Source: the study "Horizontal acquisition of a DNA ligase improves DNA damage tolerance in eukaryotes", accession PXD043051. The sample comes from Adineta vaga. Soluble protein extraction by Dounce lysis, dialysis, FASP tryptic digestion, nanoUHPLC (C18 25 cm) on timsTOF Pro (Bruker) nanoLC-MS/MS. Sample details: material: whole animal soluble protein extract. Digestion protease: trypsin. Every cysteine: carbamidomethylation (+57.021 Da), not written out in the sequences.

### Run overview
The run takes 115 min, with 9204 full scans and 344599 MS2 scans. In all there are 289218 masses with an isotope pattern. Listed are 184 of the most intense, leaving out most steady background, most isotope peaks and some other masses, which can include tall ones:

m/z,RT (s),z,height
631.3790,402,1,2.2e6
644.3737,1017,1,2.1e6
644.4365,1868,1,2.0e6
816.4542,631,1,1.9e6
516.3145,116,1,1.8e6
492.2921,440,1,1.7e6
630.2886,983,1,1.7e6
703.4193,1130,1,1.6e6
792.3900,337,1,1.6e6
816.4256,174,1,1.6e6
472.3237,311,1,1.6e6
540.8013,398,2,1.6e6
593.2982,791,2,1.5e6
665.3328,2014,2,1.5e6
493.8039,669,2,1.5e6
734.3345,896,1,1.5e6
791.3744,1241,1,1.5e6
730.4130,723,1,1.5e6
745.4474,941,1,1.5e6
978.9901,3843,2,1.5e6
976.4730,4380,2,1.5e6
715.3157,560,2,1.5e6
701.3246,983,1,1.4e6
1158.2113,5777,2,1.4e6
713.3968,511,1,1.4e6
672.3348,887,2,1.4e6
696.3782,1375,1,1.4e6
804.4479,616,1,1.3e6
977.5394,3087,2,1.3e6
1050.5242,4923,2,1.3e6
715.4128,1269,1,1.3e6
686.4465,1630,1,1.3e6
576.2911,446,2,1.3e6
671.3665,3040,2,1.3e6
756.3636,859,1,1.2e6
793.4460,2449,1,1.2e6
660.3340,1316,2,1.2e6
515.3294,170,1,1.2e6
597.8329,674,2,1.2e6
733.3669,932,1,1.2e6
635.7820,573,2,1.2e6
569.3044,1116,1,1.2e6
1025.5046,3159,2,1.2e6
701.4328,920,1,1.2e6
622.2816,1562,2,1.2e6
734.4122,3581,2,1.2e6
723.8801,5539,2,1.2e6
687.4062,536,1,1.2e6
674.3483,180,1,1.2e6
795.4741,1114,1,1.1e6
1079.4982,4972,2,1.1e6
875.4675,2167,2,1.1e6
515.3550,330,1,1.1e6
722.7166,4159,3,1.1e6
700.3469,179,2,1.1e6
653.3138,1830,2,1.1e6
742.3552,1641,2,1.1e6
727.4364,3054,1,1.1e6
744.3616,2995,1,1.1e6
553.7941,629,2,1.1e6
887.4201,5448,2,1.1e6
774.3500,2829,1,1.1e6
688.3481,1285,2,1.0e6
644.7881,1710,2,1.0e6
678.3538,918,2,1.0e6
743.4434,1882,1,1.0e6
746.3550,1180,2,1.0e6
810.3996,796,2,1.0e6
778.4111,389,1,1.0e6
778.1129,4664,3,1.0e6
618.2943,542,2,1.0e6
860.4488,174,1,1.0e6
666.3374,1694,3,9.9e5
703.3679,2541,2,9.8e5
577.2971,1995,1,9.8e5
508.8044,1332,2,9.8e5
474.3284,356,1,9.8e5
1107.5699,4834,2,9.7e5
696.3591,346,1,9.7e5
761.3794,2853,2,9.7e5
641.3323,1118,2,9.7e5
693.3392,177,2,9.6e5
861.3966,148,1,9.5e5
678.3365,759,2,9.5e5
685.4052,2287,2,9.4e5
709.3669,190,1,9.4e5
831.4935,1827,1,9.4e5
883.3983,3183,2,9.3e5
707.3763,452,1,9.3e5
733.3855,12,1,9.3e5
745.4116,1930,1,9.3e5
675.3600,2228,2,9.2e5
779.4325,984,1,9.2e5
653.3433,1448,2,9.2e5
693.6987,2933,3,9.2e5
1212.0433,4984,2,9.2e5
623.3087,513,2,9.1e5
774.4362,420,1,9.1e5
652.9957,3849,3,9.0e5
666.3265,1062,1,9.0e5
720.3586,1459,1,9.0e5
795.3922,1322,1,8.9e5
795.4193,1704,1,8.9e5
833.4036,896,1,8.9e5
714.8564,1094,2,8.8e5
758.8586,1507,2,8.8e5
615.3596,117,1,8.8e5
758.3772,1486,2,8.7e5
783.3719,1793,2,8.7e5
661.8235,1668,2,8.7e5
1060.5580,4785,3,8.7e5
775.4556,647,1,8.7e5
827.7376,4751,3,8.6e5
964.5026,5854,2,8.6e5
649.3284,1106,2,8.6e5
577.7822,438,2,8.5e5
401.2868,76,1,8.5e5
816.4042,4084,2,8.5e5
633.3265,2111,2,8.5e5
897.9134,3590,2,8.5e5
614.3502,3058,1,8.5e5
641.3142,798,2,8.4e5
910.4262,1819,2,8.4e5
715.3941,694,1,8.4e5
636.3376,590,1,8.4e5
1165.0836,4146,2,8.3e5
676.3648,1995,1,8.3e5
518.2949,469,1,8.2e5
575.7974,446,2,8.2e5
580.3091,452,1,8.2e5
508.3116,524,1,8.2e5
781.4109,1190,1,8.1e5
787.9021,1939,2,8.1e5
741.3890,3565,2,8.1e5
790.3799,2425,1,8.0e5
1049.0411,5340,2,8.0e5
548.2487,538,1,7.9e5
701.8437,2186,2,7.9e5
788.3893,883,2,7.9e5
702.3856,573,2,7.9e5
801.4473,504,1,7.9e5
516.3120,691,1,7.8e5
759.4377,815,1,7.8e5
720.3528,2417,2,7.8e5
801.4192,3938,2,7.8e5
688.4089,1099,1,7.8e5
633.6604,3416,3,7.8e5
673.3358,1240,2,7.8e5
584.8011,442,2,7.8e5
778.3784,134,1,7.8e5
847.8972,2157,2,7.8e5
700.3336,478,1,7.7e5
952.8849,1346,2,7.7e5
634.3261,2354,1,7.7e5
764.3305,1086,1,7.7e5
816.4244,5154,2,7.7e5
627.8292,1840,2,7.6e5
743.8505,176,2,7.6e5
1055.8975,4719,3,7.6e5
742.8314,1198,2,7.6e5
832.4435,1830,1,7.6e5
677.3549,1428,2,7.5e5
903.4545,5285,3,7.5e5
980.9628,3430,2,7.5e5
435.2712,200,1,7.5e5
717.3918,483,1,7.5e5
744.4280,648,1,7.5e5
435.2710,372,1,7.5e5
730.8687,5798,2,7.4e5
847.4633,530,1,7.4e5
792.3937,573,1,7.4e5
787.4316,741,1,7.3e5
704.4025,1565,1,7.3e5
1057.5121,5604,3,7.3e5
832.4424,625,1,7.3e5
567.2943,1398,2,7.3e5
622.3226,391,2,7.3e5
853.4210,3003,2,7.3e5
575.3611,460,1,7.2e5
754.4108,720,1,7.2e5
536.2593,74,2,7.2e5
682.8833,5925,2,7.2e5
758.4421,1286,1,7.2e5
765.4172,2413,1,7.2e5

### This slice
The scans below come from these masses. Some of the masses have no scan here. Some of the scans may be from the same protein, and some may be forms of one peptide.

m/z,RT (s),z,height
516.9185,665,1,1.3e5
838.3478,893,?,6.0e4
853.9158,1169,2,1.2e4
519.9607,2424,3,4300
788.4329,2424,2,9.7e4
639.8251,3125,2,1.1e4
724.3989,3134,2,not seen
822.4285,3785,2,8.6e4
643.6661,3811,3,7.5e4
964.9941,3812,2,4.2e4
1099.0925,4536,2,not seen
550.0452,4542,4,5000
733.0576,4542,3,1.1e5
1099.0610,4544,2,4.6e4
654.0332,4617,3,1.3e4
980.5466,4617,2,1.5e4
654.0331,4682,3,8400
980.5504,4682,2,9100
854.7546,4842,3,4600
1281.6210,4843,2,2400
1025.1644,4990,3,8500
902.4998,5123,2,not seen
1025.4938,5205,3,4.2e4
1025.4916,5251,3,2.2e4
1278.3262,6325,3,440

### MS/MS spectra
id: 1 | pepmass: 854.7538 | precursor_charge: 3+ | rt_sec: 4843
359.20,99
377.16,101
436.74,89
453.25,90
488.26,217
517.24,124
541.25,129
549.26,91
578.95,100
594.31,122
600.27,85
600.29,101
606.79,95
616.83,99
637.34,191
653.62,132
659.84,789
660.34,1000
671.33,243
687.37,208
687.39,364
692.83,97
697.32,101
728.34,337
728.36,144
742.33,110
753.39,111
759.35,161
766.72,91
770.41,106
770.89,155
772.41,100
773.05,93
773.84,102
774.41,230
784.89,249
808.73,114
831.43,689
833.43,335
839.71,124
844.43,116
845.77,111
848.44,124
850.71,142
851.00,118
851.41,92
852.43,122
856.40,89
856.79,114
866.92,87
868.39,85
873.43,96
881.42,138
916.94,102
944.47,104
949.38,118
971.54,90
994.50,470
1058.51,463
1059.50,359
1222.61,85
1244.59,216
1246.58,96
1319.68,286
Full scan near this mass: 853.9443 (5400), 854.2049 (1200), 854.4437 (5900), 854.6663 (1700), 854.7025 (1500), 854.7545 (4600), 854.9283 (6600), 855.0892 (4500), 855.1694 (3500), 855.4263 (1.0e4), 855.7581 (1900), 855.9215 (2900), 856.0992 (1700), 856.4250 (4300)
Ion assignments: 660.34 y14++ isotope, 659.84 y14++, 831.43 y9+, 994.50 y10+, 1058.51 b9+, 728.34 b13++, 784.89 b14++, 671.33 b11++, 774.41 y8+, 1244.59 b10+, 759.35 b6+, 742.33 b6-NH3+, 377.16 b3-NH3+
Sequences that fit:
1. QHQFFALADWPGGIYGSPSIAGSR	strong

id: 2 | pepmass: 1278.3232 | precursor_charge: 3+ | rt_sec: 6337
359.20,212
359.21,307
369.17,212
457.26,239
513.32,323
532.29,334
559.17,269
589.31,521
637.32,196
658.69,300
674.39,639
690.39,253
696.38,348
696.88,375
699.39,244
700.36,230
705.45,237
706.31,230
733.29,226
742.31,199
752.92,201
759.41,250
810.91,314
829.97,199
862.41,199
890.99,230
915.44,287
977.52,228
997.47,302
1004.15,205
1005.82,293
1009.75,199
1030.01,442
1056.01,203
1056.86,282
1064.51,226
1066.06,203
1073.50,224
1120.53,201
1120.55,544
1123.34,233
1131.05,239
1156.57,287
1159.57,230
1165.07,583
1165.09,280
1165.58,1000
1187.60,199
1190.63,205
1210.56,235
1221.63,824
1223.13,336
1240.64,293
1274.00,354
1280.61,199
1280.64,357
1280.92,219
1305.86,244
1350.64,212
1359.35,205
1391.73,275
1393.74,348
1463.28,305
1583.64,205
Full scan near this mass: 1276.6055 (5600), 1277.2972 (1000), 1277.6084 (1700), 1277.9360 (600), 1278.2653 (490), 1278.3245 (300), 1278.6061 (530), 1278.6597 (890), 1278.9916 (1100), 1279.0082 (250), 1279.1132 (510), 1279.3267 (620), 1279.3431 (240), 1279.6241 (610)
Ion assignments: 589.31 y6+, 696.88 y14++ isotope, 696.38 y14++, 532.29 y5+, 1391.73 y14+, 759.41 y8+, 457.26 b4+, 977.52 y10+, 752.92 y15++
Sequences that fit:
1. TILELGGNNCIVIMDDADLSLAIPAVFFAAVGTAGQR	weak

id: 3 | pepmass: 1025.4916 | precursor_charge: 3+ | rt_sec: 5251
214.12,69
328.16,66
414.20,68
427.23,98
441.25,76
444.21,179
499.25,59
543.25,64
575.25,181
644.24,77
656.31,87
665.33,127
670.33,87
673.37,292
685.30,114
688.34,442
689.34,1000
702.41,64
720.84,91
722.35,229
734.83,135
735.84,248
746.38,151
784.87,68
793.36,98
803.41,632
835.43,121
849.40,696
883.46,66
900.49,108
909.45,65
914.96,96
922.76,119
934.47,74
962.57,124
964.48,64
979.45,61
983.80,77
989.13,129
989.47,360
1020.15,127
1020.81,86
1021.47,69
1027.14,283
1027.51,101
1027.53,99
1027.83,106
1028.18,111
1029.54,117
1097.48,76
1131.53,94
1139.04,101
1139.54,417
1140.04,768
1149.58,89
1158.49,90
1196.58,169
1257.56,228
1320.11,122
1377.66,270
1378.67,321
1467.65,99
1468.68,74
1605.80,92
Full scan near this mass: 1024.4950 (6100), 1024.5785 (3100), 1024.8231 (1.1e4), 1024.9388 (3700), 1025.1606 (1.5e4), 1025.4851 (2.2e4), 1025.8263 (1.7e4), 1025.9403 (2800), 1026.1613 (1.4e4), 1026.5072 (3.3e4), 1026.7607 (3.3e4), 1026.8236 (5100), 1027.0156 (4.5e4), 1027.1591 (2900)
Ion assignments: 689.34 y15++, 1378.67 y15+ isotope, 1377.66 y15+, 722.35 y8+, 1257.56 b12+, 665.33 y7+, 835.43 y9+, 1158.49 b11+, 909.45 y19++, 964.48 y10+
Sequences that fit:
1. WIGPN[Deamidated]GSDCGIVNVNIPTSGAEIGGAFGGEK	weak

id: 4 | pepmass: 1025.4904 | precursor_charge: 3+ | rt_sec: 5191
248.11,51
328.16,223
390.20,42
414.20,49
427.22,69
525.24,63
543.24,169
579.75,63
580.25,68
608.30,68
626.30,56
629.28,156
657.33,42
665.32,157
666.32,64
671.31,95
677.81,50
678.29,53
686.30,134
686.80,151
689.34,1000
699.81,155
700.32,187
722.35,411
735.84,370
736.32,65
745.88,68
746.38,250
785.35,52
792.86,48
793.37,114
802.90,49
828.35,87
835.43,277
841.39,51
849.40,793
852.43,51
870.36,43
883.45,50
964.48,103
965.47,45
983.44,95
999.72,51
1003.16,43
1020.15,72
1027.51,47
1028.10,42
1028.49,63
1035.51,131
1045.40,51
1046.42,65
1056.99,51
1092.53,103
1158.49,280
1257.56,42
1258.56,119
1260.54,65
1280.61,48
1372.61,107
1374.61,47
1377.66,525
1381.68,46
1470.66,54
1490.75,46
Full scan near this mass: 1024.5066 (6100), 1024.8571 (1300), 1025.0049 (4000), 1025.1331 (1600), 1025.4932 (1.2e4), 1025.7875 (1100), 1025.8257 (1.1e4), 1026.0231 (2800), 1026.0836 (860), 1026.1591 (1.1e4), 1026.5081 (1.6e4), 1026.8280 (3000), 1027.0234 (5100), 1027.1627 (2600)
Ion assignments: 689.34 y15++, 1377.66 y15+, 722.35 y8+, 1158.49 b11+, 835.43 y9+, 328.16 internal NVN, 543.24 internal PTSGAE, 665.32 y7+, 1035.51 y11+, 1092.53 y12+, 964.48 y10+, 828.35 b8+, 608.30 y6+, 745.88 y16++, 626.30 b6+, 1470.66 b14+, 1045.40 b10+, 852.43 y18++, 414.20 internal PTSGA, 802.90 y17++, 1280.61 y14+, 1490.75 y16+, 1257.56 b12+, 390.20 y4+
Sequences that fit:
1. WIGPN[Deamidated]GSDCGIVNVNIPTSGAEIGGAFGGEK	strong

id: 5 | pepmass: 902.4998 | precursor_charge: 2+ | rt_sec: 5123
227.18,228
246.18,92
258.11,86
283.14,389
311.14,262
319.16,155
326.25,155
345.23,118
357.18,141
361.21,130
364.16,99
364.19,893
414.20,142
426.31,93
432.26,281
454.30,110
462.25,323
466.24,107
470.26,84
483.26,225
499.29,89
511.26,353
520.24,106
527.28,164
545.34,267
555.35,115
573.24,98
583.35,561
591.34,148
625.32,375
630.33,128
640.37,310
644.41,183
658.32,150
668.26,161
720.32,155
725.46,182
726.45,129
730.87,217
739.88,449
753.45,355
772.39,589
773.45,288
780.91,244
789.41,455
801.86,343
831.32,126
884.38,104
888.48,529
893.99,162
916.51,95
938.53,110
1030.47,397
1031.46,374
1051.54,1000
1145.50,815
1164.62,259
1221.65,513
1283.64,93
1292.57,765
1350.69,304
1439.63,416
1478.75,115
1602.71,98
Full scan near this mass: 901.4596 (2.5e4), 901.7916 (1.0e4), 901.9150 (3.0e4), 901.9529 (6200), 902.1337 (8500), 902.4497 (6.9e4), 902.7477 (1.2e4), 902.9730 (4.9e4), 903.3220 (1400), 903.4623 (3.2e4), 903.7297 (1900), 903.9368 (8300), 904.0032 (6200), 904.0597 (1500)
Ion assignments: 1051.54 y9+, 583.35 b5+, 888.48 y8+, 1221.65 y11+, 789.41 y14++, 739.88 y13++, 753.45 b7+, 640.37 b6+, 1350.69 y12+, 773.45 y7+, 432.26 y4+, 545.34 y5+, 1164.62 y10+, 780.91 y14-NH3++, 227.18 b2+, 730.87 y13-H2O++, 644.41 y6+, 725.46 a7+, 893.99 prec-NH3++, 326.25 b3+, 414.20 internal VQEG, 357.18 internal VQE, 345.23 y3+, 1478.75 y13+, 555.35 a5+, 454.30 b4+, 916.51 b8+, 426.31 a4+, 258.11 internal QE, 470.26 internal IVQE
Sequences that fit:
1. LIVQEGIYDQ[Deamidated]VLSGLR	very strong

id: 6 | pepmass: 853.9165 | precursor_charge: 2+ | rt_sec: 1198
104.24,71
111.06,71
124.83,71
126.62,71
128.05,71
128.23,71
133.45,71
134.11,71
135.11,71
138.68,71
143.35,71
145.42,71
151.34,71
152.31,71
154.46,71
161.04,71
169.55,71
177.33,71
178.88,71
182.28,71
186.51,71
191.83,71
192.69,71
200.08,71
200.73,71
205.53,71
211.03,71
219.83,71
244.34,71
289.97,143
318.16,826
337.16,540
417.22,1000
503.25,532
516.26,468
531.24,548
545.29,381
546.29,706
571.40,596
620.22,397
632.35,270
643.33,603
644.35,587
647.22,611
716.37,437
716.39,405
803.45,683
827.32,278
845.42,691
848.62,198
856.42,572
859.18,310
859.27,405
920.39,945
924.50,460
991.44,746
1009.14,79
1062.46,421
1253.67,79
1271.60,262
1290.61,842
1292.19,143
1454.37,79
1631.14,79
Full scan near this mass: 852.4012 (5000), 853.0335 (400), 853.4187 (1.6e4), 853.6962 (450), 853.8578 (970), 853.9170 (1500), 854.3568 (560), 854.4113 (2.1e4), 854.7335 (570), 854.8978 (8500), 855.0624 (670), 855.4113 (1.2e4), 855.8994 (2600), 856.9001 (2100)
Ion assignments: no assignments
Sequences that fit: unknown

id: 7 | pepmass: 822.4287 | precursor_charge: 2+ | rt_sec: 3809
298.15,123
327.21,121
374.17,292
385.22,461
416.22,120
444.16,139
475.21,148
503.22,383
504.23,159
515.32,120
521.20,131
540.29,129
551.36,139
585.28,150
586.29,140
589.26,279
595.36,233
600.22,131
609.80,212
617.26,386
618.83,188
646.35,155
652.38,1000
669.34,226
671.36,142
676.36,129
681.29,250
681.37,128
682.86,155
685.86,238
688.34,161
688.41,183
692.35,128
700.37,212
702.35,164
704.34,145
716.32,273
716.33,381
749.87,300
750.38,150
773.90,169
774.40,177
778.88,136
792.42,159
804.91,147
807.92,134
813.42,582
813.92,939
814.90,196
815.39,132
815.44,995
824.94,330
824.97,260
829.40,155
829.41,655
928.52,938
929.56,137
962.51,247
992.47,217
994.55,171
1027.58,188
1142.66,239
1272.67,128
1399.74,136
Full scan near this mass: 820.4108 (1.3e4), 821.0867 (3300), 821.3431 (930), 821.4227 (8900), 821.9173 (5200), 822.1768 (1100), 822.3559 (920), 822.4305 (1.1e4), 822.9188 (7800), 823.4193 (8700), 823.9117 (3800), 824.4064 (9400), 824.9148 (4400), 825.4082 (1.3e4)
Ion assignments: 652.38 y6+, 815.44 y7+, 813.92 prec-NH3++, 928.52 y8+, 829.41 b7+, 813.42 prec-H2O++, 385.22 y3+, 617.26 b5+, 503.22 b4+, 374.17 b3+, 589.26 a5+, 716.32 b6+, 595.36 y5+, 992.47 b8+, 700.37 y12++, 1027.58 y9+, 774.40 y13++ isotope, 773.90 y13++, 1399.74 y12+, 600.22 b5-NH3+, 327.21 internal NVL
Sequences that fit:
1. PFEENVLYGPLHTK	very strong

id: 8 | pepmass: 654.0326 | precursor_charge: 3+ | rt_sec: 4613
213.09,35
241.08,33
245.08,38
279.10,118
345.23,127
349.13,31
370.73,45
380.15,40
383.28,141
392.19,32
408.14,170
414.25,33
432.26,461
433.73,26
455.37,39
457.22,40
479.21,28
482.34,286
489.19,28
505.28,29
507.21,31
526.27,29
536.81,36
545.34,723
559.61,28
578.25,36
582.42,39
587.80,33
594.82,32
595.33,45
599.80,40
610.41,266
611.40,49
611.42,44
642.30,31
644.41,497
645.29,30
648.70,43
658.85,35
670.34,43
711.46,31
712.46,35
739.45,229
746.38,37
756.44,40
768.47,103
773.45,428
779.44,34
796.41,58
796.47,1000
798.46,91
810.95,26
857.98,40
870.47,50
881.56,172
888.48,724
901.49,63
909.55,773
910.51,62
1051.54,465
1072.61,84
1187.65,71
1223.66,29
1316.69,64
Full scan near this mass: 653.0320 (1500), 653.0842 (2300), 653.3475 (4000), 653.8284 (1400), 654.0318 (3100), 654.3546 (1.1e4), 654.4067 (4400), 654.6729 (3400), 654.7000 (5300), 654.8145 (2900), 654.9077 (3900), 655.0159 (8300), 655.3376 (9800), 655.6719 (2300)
Compared with scan 5, this peptide measures about 156.09 Da heavier. The peaks in common include that scan's y3+, y4+, y5+, y6+, y7+, y8+ and y9+. Moved by the same mass: that scan's b3+ to 482.34 (b4+ here), b4+ to 610.41 (b5+ here), b5+ to 739.45 (b6+ here), b6+ to 796.47 (b7+ here), b7+ to 909.55 (b8+ here).
Ion assignments: 796.47 b7+, 909.55 b8+, 888.48 y8+, 545.34 y5+, 644.41 y6+, 1051.54 y9+, 432.26 y4+, 773.45 y7+, 482.34 b4+, 610.41 b5+, 739.45 b6+, 881.56 a8+, 408.14 internal YDQ[Deamidated], 383.28 b3+, 345.23 y3+, 279.10 internal YD, 768.47 a7+, 1072.61 b9+, 1187.65 b10+, 1316.69 b11+, 870.47 y8-H2O+, 245.08 internal DQ[Deamidated], 536.81 b9++, 658.85 b11++, 779.44 b7-NH3+, 414.25 y4-H2O+, 392.19 internal IYD, 507.21 internal YDQ[Deamidated]V, 526.27 y9++
Sequences that fit:
1. RLIVQEGIYDQ[Deamidated]VLSGLR	very strong

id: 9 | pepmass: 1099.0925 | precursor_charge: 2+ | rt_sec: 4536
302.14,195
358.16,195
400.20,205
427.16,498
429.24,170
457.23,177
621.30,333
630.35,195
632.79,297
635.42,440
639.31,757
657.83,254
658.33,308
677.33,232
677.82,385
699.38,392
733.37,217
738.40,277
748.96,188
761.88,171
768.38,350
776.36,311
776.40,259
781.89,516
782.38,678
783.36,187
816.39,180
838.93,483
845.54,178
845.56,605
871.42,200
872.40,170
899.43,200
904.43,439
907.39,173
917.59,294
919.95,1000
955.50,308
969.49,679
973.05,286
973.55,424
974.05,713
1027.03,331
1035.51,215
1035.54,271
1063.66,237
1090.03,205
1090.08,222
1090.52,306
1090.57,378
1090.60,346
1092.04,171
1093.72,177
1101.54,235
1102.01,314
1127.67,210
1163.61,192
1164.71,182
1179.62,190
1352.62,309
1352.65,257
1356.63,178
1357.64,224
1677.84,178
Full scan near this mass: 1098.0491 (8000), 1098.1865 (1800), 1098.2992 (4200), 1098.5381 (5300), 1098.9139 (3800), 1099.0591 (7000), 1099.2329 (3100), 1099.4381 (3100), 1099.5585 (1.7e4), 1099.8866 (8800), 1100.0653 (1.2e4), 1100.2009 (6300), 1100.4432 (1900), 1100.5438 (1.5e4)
Ion assignments: 919.95 b16++, 639.31 b6+, 974.05 y17++ 2nd isotope, 969.49 b17++, 782.38 b14++ isotope, 845.56 y7+, 781.89 b14++, 427.16 b4+, 635.42 y5+, 904.43 b8+, 973.55 y17++ isotope, 1090.57 prec-NH3++, 621.30 b6-H2O+, 776.36 b7+, 1352.62 b12+, 632.79 b11-NH3++, 973.05 y17++, 1063.66 y9+, 1090.08 prec-H2O++, 1164.71 y10+
Sequences that fit:
1. HDSSIVHQETFAPILYVLK	very strong

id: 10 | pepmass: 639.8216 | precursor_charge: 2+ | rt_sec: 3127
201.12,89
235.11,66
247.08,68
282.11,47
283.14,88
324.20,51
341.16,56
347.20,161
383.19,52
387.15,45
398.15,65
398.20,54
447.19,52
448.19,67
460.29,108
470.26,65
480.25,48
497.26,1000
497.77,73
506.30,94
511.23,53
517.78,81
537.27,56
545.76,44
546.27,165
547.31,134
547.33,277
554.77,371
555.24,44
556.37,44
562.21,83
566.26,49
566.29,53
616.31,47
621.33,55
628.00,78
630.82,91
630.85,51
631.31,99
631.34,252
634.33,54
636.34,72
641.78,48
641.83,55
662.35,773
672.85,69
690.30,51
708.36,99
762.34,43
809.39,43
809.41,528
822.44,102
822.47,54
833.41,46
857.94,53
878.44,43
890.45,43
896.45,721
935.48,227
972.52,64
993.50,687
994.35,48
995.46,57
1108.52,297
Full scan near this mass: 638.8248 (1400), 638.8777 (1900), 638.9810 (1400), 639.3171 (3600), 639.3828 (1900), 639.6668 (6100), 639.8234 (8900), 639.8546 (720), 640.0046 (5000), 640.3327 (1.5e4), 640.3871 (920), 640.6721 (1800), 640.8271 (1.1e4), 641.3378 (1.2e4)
Ion assignments: 497.26 y9++, 662.35 y6+, 896.45 y8+, 993.50 y9+, 809.41 y7+, 554.77 y10++, 1108.52 y10+, 547.33 y5+, 347.20 y3+, 460.29 y4+, 631.31 prec-NH3++, 630.82 prec-H2O++, 201.12 internal SL, 235.11 internal SF, 383.19 b4+, 545.76 y10-H2O++, 878.44 y8-H2O+
Sequences that fit:
1. GIDPSFDSLATR	very strong

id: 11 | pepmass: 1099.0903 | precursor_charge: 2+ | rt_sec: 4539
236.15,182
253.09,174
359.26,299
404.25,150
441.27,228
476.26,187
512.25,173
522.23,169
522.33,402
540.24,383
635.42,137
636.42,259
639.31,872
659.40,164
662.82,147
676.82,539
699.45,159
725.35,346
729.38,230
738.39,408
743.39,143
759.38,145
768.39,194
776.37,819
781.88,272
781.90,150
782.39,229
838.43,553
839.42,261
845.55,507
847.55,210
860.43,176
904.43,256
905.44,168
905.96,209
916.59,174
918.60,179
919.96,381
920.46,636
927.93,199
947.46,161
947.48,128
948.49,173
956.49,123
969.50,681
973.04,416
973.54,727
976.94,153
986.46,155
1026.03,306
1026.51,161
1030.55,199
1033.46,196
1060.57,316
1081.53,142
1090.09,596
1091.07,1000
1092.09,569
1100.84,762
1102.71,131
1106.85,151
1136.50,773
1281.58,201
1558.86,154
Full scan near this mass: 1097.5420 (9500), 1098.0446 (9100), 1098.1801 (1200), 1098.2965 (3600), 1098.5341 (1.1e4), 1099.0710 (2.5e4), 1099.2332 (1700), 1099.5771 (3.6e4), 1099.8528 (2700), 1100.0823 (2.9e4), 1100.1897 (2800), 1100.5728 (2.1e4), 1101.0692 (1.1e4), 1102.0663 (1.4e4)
The same precursor as scan 9 and at about the same time. Recurring here: that scan's b7+, b8+, b14++, b16++, b17++, y5+, y7+ and y17++.
Ion assignments: 639.31 b6+, 776.37 b7+, 973.54 y17++ isotope, 969.50 b17++, 920.46 b16++ isotope, 1090.09 prec-H2O++, 838.43 b15++, 676.82 b12++, 845.55 y7+, 973.04 y17++, 522.33 y4+, 540.24 b5+, 919.96 b16++, 725.35 b13++, 1026.03 b18++, 359.26 y3+, 781.88 b14++, 904.43 b8+, 1281.58 b11+, 1030.55 y18++, 1033.46 b9+, 253.09 b2+, 916.59 y8+, 512.25 a5+, 522.23 b5-H2O+, 699.45 internal PILYVL, 1558.86 y13+, 635.42 y5+
Sequences that fit:
1. HDSSIVHQETFAPILYVLK	very strong
Likely co-fragmented peptide: ILDVSNSFALPFDEEDKEK (2+, m/z 1098.54): 404.25 y3+, 441.27 b4+, 729.38 b7+, 947.48 b9+, 1060.57 b10+, 1136.50 y9+

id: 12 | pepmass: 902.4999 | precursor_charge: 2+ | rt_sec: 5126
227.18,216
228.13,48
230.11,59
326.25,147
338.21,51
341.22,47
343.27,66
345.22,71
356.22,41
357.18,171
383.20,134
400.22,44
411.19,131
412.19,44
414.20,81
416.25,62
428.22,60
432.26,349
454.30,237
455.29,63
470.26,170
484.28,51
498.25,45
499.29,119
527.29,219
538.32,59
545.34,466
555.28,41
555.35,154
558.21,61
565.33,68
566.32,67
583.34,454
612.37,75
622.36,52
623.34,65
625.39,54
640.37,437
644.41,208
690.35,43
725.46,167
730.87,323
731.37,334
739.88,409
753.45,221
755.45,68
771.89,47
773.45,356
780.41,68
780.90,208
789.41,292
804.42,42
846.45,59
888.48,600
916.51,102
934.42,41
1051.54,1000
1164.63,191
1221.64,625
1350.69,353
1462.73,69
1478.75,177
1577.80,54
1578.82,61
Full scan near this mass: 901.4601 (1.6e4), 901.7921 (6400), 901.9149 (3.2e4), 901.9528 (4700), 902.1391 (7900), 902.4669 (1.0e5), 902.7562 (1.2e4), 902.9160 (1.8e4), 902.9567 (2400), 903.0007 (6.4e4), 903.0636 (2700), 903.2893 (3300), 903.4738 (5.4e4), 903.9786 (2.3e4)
The same precursor as scan 5 and at about the same time. Recurring here: scan 5's y8+, y9+, y10+, y11+, y12+, y13+, y13++ and y14++.
Ion assignments: 1051.54 y9+, 1221.64 y11+, 888.48 y8+, 545.34 y5+, 583.34 b5+, 640.37 b6+, 739.88 y13++, 773.45 y7+, 1350.69 y12+, 432.26 y4+, 731.37 y13-NH3++, 730.87 y13-H2O++, 789.41 y14++, 454.30 b4+, 753.45 b7+, 227.18 b2+, 780.90 y14-NH3++, 644.41 y6+, 1164.63 y10+, 1478.75 y13+, 357.18 internal VQE, 725.46 a7+, 326.25 b3+, 916.51 b8+, 414.20 internal VQEG, 612.37 a6+, 345.22 y3+, 780.41 y14-H2O++, 565.33 b5-H2O+, 566.32 b5-NH3+, 623.34 b6-NH3+, 428.22 internal QEGI, 622.36 b6-H2O+, 228.13 internal VQ
Sequences that fit:
1. LIVQEGIYDQ[Deamidated]VLSGLR	very strong

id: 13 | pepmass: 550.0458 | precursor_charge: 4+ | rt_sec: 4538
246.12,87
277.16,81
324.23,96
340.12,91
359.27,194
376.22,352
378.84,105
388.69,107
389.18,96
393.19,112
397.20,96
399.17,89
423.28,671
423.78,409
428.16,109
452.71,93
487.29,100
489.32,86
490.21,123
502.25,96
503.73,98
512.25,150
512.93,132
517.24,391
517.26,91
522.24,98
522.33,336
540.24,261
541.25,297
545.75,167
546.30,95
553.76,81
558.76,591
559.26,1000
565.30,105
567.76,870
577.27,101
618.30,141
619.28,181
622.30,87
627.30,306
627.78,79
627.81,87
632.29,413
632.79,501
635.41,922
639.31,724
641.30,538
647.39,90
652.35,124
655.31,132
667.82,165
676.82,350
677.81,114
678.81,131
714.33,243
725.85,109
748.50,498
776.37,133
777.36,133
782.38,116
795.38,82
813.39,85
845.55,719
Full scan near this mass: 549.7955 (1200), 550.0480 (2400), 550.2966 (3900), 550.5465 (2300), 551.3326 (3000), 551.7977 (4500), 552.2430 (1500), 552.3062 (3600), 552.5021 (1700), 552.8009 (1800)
The same neutral mass as scan 11, in a different charge state and at about the same time. The peaks in common include that scan's b5+, b6+, b7+, b12++, y3+, y4+, y5+ and y7+.
Ion assignments: 635.41 y5+, 567.76 b10++, 639.31 b6+, 845.55 y7+, 423.28 y7++, 558.76 b10-H2O++, 641.30 b11++, 632.79 b11-NH3++, 748.50 y6+, 632.29 b11-H2O++, 517.24 b9++, 676.82 b12++, 522.33 y4+, 540.24 b5+, 359.27 y3+, 667.82 b12-H2O++, 512.25 a5+, 776.37 b7+, 388.69 b7++, 378.84 b10+++, 487.29 internal PILY, 324.23 internal PIL, 340.12 b3+, 647.39 y11++, 277.16 internal LY
Sequences that fit:
1. HDSSIVHQETFAPILYVLK	very strong

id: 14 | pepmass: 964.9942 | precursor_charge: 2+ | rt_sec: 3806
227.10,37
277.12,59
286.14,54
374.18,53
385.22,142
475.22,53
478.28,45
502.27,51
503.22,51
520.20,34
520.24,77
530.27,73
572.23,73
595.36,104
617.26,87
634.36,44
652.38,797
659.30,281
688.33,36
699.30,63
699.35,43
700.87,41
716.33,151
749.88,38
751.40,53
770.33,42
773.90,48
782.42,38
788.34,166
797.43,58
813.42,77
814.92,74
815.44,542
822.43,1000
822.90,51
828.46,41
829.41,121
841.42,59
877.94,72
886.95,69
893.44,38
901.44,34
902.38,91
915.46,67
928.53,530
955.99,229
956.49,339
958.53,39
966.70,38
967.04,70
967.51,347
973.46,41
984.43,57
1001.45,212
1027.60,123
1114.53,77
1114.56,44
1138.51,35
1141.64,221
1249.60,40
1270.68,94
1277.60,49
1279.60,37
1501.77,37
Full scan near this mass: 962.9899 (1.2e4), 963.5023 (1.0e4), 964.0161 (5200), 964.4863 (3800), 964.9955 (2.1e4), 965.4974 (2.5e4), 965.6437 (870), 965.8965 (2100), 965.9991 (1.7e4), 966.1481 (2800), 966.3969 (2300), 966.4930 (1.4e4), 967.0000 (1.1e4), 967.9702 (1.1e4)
Relative to scan 7, the neutral mass is about 285.13 Da heavier. Shared peaks include scan 7's y3+, y5+, y6+, y7+, y8+, y9+ and y13++. Moved by the same mass: scan 7's b3+ to 659.30 (b6+ here), b4+ to 788.34 (b7+ here), b5+ to 902.38 (b8+ here), b6+ to 1001.45 (b9+ here), b7+ to 1114.53 (b10+ here).
Ion assignments: 822.43 y14++, 652.38 y6+, 815.44 y7+, 928.53 y8+, 956.49 prec-NH3++, 659.30 b6+, 955.99 prec-H2O++, 1141.64 y10+, 1001.45 b9+, 788.34 b7+, 716.33 internal PFEENV, 385.22 y3+, 1027.60 y9+, 595.36 y5+, 1270.68 y11+, 902.38 b8+, 617.26 internal PFEEN, 1114.53 b10+, 813.42 y14-H2O++, 530.27 b5+, 877.94 y15-H2O++, 886.95 y15++, 915.46 y16++, 277.12 internal FE, 841.42 b15++, 797.43 y7-H2O+, 984.43 b9-NH3+, 286.14 b3+, 503.22 internal EPFE, 502.27 a5+, 1277.60 b11+, 773.90 y13++, 770.33 b7-H2O+, 973.46 a9+, 520.20 internal FEEN
Sequences that fit:
1. VGEPFEENVLYGPLHTK	very strong

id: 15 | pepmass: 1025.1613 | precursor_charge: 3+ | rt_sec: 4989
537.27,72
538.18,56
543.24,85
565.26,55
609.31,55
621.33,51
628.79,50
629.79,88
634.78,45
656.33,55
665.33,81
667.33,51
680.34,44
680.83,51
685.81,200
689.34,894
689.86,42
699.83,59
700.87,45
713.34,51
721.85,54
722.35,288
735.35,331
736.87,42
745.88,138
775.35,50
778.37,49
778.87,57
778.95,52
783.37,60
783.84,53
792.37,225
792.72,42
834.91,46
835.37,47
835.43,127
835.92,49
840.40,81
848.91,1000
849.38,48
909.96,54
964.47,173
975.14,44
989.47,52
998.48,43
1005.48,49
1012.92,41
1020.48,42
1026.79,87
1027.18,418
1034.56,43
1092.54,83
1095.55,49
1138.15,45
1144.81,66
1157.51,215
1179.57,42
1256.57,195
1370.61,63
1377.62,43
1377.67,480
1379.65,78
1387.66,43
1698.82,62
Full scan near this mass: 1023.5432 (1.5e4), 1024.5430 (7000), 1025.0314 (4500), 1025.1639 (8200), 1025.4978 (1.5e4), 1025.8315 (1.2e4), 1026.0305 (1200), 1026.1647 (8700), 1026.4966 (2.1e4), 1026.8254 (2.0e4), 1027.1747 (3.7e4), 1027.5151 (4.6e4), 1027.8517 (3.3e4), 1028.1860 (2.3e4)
Compared with scan 4, this peptide measures about 0.99 Da lighter. Recurring here: scan 4's y7+, y8+, y9+, y10+, y12+, y15+, y15++ and y16++. Shifted by that mass: scan 4's b11+ to 1157.51, b12+ to 1256.57.
Ion assignments: 689.34 y15++, 1377.67 y15+, 722.35 y8+, 1157.51 b11+, 1256.57 b12+, 964.47 y10+, 745.88 y16++, 835.43 y9+, 543.24 internal PTSGAE, 1092.54 y12+, 665.33 y7+, 537.27 y5+, 1370.61 b13+, 680.83 y15-NH3++, 680.34 y15-H2O++, 1387.66 y29++, 1179.57 y13+, 736.87 y16-H2O++
Sequences that fit:
1. WIGPNGSDCGIVNVNIPTSGAEIGGAFGGEK	strong

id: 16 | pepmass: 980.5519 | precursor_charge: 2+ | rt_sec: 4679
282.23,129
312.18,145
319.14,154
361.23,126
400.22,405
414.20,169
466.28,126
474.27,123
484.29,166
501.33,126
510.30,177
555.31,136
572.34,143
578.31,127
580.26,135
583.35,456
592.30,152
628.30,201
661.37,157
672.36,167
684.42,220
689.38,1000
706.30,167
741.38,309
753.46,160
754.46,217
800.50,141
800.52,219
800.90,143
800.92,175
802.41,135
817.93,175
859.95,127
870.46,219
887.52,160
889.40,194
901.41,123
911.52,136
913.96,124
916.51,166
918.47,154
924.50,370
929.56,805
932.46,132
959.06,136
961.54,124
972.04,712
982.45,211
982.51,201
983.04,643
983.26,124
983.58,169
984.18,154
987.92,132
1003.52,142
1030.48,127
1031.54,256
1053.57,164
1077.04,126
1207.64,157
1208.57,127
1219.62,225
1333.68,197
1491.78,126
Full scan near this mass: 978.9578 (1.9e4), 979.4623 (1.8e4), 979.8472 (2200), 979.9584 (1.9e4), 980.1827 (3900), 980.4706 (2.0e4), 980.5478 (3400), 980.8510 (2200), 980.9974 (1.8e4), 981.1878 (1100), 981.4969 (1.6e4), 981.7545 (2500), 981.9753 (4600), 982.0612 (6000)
Compared with scan 12, this peptide measures about 156.10 Da heavier. The peaks in common include that scan's b5+, b7+ and b8+. Moved by the same mass, divided by the ion's charge: that scan's y3+ to 501.33 (y4+ here), y6+ to 800.52 (y7+ here), y7+ to 929.56 (y8+ here), y9+ to 1207.64 (y10+ here), y13++ to 817.93 (y14++ here).
Ion assignments: 689.38 y12++, 929.56 y8+, 972.04 prec-NH3++, 583.35 b5+, 1031.54 b9+, 684.42 y6-NH3+, 800.52 y7+, 817.93 y14++, 414.20 internal VQEG, 916.51 b8+, 753.46 b7+, 1207.64 y10+, 501.33 y4+
Sequences that fit:
1. LIVQEGIYDQ[Deamidated]VLSGLRR	moderate

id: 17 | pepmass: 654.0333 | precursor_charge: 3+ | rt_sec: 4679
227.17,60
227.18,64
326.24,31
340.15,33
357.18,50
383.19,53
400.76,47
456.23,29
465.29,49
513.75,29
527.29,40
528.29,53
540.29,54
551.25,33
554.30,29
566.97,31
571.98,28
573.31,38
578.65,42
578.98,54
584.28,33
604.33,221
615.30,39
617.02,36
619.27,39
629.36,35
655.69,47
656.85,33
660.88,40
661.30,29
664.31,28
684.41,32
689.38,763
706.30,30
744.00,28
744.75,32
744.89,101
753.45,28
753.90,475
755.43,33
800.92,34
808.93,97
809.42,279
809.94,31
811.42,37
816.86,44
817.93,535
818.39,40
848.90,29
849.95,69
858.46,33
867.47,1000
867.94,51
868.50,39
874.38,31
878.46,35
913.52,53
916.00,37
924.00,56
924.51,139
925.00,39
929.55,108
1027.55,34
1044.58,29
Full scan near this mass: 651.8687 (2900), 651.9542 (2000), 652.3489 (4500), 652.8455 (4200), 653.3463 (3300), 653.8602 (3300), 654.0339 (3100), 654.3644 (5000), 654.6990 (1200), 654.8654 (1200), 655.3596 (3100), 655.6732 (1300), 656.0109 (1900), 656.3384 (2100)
Relative to scan 12, the neutral mass is about 156.09 Da heavier. The peaks in common include that scan's b2+, b3+ and b7+. Shifted by that mass, divided by the ion's charge: scan 12's y7+ to 929.55 (y8+ here), y8+ to 1044.58 (y9+ here), y13++ to 817.93 (y14++ here), y14++ to 867.47 (y15++ here).
Ion assignments: 867.47 y15++, 689.38 y12++, 817.93 y14++, 753.90 y13++, 809.42 y14-NH3++, 604.33 y10++, 929.55 y8+, 744.89 y13-H2O++, 808.93 y14-H2O++, 227.17 b2+, 924.00 y16++, 357.18 internal VQE, 465.29 y8++, 400.76 y7++, 660.88 y11++, 1027.55 y9-NH3+, 858.46 y15-H2O++, 684.41 y6-NH3+, 326.24 b3+, 1044.58 y9+, 753.45 b7+
Sequences that fit:
1. LIVQEGIYDQ[Deamidated]VLSGLRR	very strong

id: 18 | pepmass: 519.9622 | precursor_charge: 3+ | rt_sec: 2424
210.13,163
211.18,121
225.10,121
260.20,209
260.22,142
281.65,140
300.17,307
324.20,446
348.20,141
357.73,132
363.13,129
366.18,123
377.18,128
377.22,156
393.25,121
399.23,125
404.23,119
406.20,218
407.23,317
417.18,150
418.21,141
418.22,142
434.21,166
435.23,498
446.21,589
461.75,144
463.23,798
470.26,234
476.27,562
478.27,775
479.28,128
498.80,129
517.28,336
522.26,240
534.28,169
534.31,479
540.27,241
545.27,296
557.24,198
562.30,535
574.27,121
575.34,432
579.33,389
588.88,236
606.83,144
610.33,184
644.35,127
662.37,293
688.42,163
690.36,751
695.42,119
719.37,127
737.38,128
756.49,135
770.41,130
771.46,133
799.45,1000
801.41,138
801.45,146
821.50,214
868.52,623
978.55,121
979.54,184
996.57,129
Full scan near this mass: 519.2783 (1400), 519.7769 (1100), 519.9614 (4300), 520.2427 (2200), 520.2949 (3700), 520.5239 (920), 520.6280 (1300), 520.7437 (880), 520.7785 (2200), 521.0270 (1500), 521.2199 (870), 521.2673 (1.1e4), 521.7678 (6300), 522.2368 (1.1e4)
Ion assignments: 463.23 b4+, 690.36 b6+, 868.52 y8+, 446.21 b4-NH3+, 476.27 y4+, 562.30 b5+, 435.23 a4+, 534.31 a5+, 575.34 y5+, 300.17 b3+, 545.27 b5-NH3+, 260.20 y2+, 979.54 y9-NH3+, 434.21 internal GNYV, 688.42 y6+, 281.65 b5++, 771.46 y7+, 498.80 y9++, 996.57 y9+, 377.18 internal NYV, 393.25 internal PT[Dehydrated]IV, 978.55 y9-H2O+
Sequences that fit:
1. KGNYVQPT[Dehydrated]IVTDLK	strong

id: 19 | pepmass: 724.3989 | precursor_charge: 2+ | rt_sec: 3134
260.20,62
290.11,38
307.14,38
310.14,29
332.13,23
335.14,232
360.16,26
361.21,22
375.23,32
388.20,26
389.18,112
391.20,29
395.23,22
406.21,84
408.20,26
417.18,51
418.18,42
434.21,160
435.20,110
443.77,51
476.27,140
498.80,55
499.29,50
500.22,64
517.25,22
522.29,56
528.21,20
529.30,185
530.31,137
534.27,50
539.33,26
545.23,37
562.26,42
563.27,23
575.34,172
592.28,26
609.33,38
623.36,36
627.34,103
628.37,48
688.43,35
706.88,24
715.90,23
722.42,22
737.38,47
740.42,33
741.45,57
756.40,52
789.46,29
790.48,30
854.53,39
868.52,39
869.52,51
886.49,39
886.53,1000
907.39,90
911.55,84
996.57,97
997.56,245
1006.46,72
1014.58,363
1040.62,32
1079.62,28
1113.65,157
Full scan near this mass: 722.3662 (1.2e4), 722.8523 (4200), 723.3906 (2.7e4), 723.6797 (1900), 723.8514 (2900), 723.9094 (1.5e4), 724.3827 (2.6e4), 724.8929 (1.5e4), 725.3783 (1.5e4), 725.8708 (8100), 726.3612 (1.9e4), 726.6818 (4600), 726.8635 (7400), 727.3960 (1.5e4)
Compared with scan 18, the neutral mass is about 110.08 Da lighter. Recurring here: scan 18's y2+, y4+, y5+ and y6+.
Ion assignments: 886.53 y8+, 1014.58 y9+, 997.56 y9-NH3+, 335.14 b3+, 575.34 y5+, 434.21 b4+, 1113.65 y10+, 476.27 y4+, 627.34 internal PTIVTD, 996.57 y9-H2O+, 406.21 a4+, 260.20 y2+, 498.80 y9-H2O++, 417.18 b4-NH3+, 443.77 y8++, 534.27 a5+, 562.26 b5+, 868.52 y8-H2O+, 307.14 a3+, 545.23 b5-NH3+, 688.43 y6+, 375.23 y3+, 391.20 internal YVQ, 789.46 y7+
Sequences that fit:
1. GNYVQPTIVTDLK	very strong

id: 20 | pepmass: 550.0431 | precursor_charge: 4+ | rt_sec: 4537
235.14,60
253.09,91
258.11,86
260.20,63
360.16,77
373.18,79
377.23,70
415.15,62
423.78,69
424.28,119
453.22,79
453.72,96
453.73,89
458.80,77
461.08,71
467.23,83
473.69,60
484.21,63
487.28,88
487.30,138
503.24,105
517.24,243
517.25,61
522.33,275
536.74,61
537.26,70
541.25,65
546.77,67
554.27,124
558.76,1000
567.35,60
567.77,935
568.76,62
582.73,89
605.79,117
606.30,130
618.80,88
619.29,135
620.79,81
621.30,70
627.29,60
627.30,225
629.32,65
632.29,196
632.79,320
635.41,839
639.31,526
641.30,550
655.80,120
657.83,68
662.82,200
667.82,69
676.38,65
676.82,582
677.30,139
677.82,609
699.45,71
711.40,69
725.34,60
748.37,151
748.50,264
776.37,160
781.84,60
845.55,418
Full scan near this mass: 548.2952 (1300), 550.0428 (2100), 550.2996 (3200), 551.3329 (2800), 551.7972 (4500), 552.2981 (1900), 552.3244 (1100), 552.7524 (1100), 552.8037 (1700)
Same precursor as scan 13 and at about the same time. The peaks in common include scan 13's b9++, b10++, b11++, b12++, y4+, y5+, y6+ and y7+.
Ion assignments: 558.76 b10-H2O++, 567.77 b10++, 635.41 y5+, 676.82 b12++, 641.30 b11++, 639.31 b6+, 845.55 y7+, 632.79 b11-NH3++, 522.33 y4+, 748.50 y6+, 517.24 b9++, 632.29 b11-H2O++, 776.37 b7+, 748.37 a7+, 253.09 b2+, 458.80 y8++, 621.30 b6-H2O+, 667.82 b12-H2O++, 711.40 y12++, 260.20 y2+, 725.34 b13++
Sequences that fit:
1. HDSSIVHQETFAPILYVLK	strong

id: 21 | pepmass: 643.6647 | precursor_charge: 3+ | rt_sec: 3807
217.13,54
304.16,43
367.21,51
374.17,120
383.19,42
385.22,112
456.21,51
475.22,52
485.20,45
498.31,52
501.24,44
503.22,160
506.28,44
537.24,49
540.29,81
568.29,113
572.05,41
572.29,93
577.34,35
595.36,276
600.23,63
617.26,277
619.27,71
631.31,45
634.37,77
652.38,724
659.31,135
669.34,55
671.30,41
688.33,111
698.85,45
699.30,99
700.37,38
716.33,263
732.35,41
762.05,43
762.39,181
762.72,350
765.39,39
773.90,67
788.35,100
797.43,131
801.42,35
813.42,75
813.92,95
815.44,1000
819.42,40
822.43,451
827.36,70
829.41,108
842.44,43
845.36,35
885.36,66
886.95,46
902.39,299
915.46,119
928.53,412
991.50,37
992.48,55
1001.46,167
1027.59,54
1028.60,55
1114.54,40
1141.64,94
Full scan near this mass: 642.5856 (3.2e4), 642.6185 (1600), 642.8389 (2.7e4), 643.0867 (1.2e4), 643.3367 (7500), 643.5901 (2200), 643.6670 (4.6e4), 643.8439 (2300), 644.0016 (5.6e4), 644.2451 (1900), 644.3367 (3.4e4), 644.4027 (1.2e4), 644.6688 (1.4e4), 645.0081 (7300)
The same neutral mass as scan 14, at another charge and at about the same time. Recurring here: that scan's y7+, y8+, y9+, y10+, y13++, y14++, y15++ and y16++.
Ion assignments: 815.44 y7+, 652.38 y6+, 822.43 y14++, 928.53 y8+, 902.39 b8+, 617.26 internal PFEEN, 595.36 y5+, 716.33 internal PFEENV, 1001.46 b9+, 503.22 internal EPFE, 659.31 b6+, 797.43 y7-H2O+, 374.17 internal EPF, 915.46 y16++, 385.22 y3+, 788.35 b7+, 813.92 y14-NH3++, 1141.64 y10+, 634.37 y6-H2O+, 813.42 y14-H2O++, 773.90 y13++, 885.36 b8-NH3+, 1027.59 y9+, 498.31 y4+, 367.21 y3-H2O+, 886.95 y15++, 631.31 a6+, 383.19 b4+, 1114.54 b10+, 765.39 y13-NH3++, 700.37 y12++, 577.34 y5-H2O+
Sequences that fit:
1. VGEPFEENVLYGPLHTK	very strong

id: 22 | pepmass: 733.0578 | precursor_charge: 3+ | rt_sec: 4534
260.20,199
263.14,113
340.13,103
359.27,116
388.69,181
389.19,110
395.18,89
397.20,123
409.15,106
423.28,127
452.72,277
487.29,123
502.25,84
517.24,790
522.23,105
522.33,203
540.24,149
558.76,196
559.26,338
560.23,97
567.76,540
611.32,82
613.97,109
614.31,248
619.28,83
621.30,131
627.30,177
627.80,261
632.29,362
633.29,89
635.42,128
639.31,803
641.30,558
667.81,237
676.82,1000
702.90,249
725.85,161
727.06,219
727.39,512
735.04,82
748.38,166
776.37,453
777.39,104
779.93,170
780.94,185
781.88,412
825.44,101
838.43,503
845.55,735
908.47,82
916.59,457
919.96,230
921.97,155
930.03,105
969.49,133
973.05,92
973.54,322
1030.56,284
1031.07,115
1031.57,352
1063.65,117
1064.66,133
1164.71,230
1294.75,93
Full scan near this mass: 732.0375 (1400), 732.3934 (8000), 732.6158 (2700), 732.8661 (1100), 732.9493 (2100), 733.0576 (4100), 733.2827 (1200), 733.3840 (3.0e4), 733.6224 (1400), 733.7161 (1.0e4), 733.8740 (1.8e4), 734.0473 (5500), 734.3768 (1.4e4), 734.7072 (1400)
The same neutral mass as scan 13, in a different charge state and at about the same time. Recurring here: scan 13's b10++, b11++, b12++, y3+, y4+, y5+, y7+ and y7++.
Ion assignments: 676.82 b12++, 639.31 b6+, 517.24 b9++, 845.55 y7+, 641.30 b11++, 567.76 b10++, 727.39 prec-NH3+++, 838.43 b15++, 916.59 y8+, 776.37 b7+, 781.88 b14++, 632.29 b11-H2O++, 559.26 b10-NH3++, 1030.56 y18++, 452.72 b8++, 702.90 y12-NH3++, 667.81 b12-H2O++, 919.96 b16++, 1164.71 y10+, 727.06 prec-H2O+++, 522.33 y4+, 260.20 y2+, 558.76 b10-H2O++, 388.69 b7++, 779.93 y13++, 748.38 a7+, 540.24 b5+, 969.49 b17++, 621.30 b6-H2O+, 635.42 y5+, 423.28 y7++, 487.29 internal PILY, 1063.65 y9+, 359.27 y3+, 263.14 internal YV, 409.15 b4-H2O+, 522.23 b5-H2O+, 340.13 b3+, 973.05 y17++, 611.32 a6+
Sequences that fit:
1. HDSSIVHQETFAPILYVLK	very strong

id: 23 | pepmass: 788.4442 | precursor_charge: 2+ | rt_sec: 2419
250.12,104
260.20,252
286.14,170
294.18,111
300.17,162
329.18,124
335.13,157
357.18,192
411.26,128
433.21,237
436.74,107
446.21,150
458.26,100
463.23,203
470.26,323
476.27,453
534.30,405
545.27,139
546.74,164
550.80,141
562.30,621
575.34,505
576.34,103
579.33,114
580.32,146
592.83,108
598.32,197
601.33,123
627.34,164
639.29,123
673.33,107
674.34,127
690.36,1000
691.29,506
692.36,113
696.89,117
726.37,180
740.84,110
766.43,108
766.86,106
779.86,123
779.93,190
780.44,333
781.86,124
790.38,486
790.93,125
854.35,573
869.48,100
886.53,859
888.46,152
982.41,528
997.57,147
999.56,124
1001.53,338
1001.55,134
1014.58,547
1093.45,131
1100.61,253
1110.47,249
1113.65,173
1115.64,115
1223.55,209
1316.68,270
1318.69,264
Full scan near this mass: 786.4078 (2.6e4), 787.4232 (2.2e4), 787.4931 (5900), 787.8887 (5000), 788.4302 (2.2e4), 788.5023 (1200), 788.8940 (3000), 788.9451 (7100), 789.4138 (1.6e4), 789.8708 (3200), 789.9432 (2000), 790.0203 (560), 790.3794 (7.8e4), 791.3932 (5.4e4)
Compared with scan 18, this peptide measures about 18.01 Da heavier. The peaks in common include that scan's b3+, b4+, b5+, b6+, y2+, y4+ and y5+. Shifted by that mass: that scan's y8+ to 886.53, y9+ to 1014.58.
Ion assignments: 690.36 b6+, 886.53 y8+, 562.30 b5+, 1014.58 y9+, 575.34 y5+, 476.27 y4+, 534.30 a5+, 1001.53 b9+, 1316.68 b12+, 1100.61 b10+, 260.20 y2+, 463.23 b4+, 779.93 prec-NH3++, 1113.65 y10+, 627.34 internal PTIVTD, 300.17 b3+, 335.13 internal GNY, 888.46 b8+, 446.21 b4-NH3+, 997.57 y9-NH3+, 550.80 b10++, 545.27 b5-NH3+, 411.26 internal PTIV, 601.33 b11++, 592.83 b11-NH3++, 673.33 b6-NH3+, 458.26 y4-H2O+
Sequences that fit:
1. KGNYVQPTIVTDLK	very strong

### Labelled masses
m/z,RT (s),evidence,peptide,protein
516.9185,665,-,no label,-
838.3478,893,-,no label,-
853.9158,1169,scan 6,no label,-
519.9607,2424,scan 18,KGNYVQPT[Dehydrated]IVTDLK,Aldehyde dehydrogenase domain-containing protein (A0A815SK90)
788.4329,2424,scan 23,KGNYVQPTIVTDLK,Aldehyde dehydrogenase domain-containing protein (A0A815SK90)
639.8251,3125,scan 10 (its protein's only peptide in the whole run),GIDPSFDSLATR,SAM domain-containing protein (A0A814B1G0) (rests on one peptide)
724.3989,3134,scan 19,GNYVQPTIVTDLK,Aldehyde dehydrogenase domain-containing protein (A0A815SK90)
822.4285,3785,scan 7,PFEENVLYGPLHTK,Aldehyde dehydrogenase domain-containing protein (A0A815SK90)
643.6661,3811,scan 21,VGEPFEENVLYGPLHTK,Aldehyde dehydrogenase domain-containing protein (A0A815SK90)
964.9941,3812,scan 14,VGEPFEENVLYGPLHTK,Aldehyde dehydrogenase domain-containing protein (A0A815SK90)
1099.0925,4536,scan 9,HDSSIVHQETFAPILYVLK,Aldehyde dehydrogenase domain-containing protein (A0A815SK90)
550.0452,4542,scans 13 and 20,HDSSIVHQETFAPILYVLK,Aldehyde dehydrogenase domain-containing protein (A0A815SK90)
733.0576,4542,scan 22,HDSSIVHQETFAPILYVLK,Aldehyde dehydrogenase domain-containing protein (A0A815SK90)
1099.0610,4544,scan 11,HDSSIVHQETFAPILYVLK,Aldehyde dehydrogenase domain-containing protein (A0A815SK90)
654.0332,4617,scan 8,RLIVQEGIYDQ[Deamidated]VLSGLR,Aldehyde dehydrogenase domain-containing protein (A0A815SK90)
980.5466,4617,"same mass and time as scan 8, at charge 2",RLIVQEGIYDQ[Deamidated]VLSGLR,Aldehyde dehydrogenase domain-containing protein (A0A815SK90)
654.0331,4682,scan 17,LIVQEGIYDQ[Deamidated]VLSGLRR,Aldehyde dehydrogenase domain-containing protein (A0A815SK90)
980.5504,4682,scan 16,LIVQEGIYDQ[Deamidated]VLSGLRR (uncertain),"Aldehyde dehydrogenase domain-containing protein (A0A815SK90), if the peptide is right"
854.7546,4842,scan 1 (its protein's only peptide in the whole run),QHQFFALADWPGGIYGSPSIAGSR,sphinganine-1-phosphate aldolase (A0A814DDB2) (rests on one peptide)
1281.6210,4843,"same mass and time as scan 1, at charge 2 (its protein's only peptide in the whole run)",QHQFFALADWPGGIYGSPSIAGSR,sphinganine-1-phosphate aldolase (A0A814DDB2) (rests on one peptide)
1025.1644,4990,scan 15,WIGPNGSDCGIVNVNIPTSGAEIGGAFGGEK,Aldehyde dehydrogenase domain-containing protein (A0A815SK90)
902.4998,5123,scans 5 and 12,LIVQEGIYDQ[Deamidated]VLSGLR,Aldehyde dehydrogenase domain-containing protein (A0A815SK90)
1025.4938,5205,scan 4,WIGPN[Deamidated]GSDCGIVNVNIPTSGAEIGGAFGGEK,Aldehyde dehydrogenase domain-containing protein (A0A815SK90)
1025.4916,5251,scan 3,WIGPN[Deamidated]GSDCGIVNVNIPTSGAEIGGAFGGEK (uncertain),"Aldehyde dehydrogenase domain-containing protein (A0A815SK90), if the peptide is right"
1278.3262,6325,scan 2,TILELGGNNCIVIMDDADLSLAIPAVFFAAVGTAGQR (uncertain),"Aldehyde dehydrogenase domain-containing protein (A0A815SK90), if the peptide is right"

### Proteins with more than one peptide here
- Scans 4, 5, 7, 8, 9, 11, 12, 13, 14, 15, 17, 18, 19, 20, 21, 22 and 23: 9 peptides of Aldehyde dehydrogenase domain-containing protein (EDS130_LOCUS42141, A0A815SK90, Adineta ricciae). These scans cover residues 337-354, 363-379, 410-442 and 475-505 of its 544 residues. Scans 2, 3 and 16 may belong here too.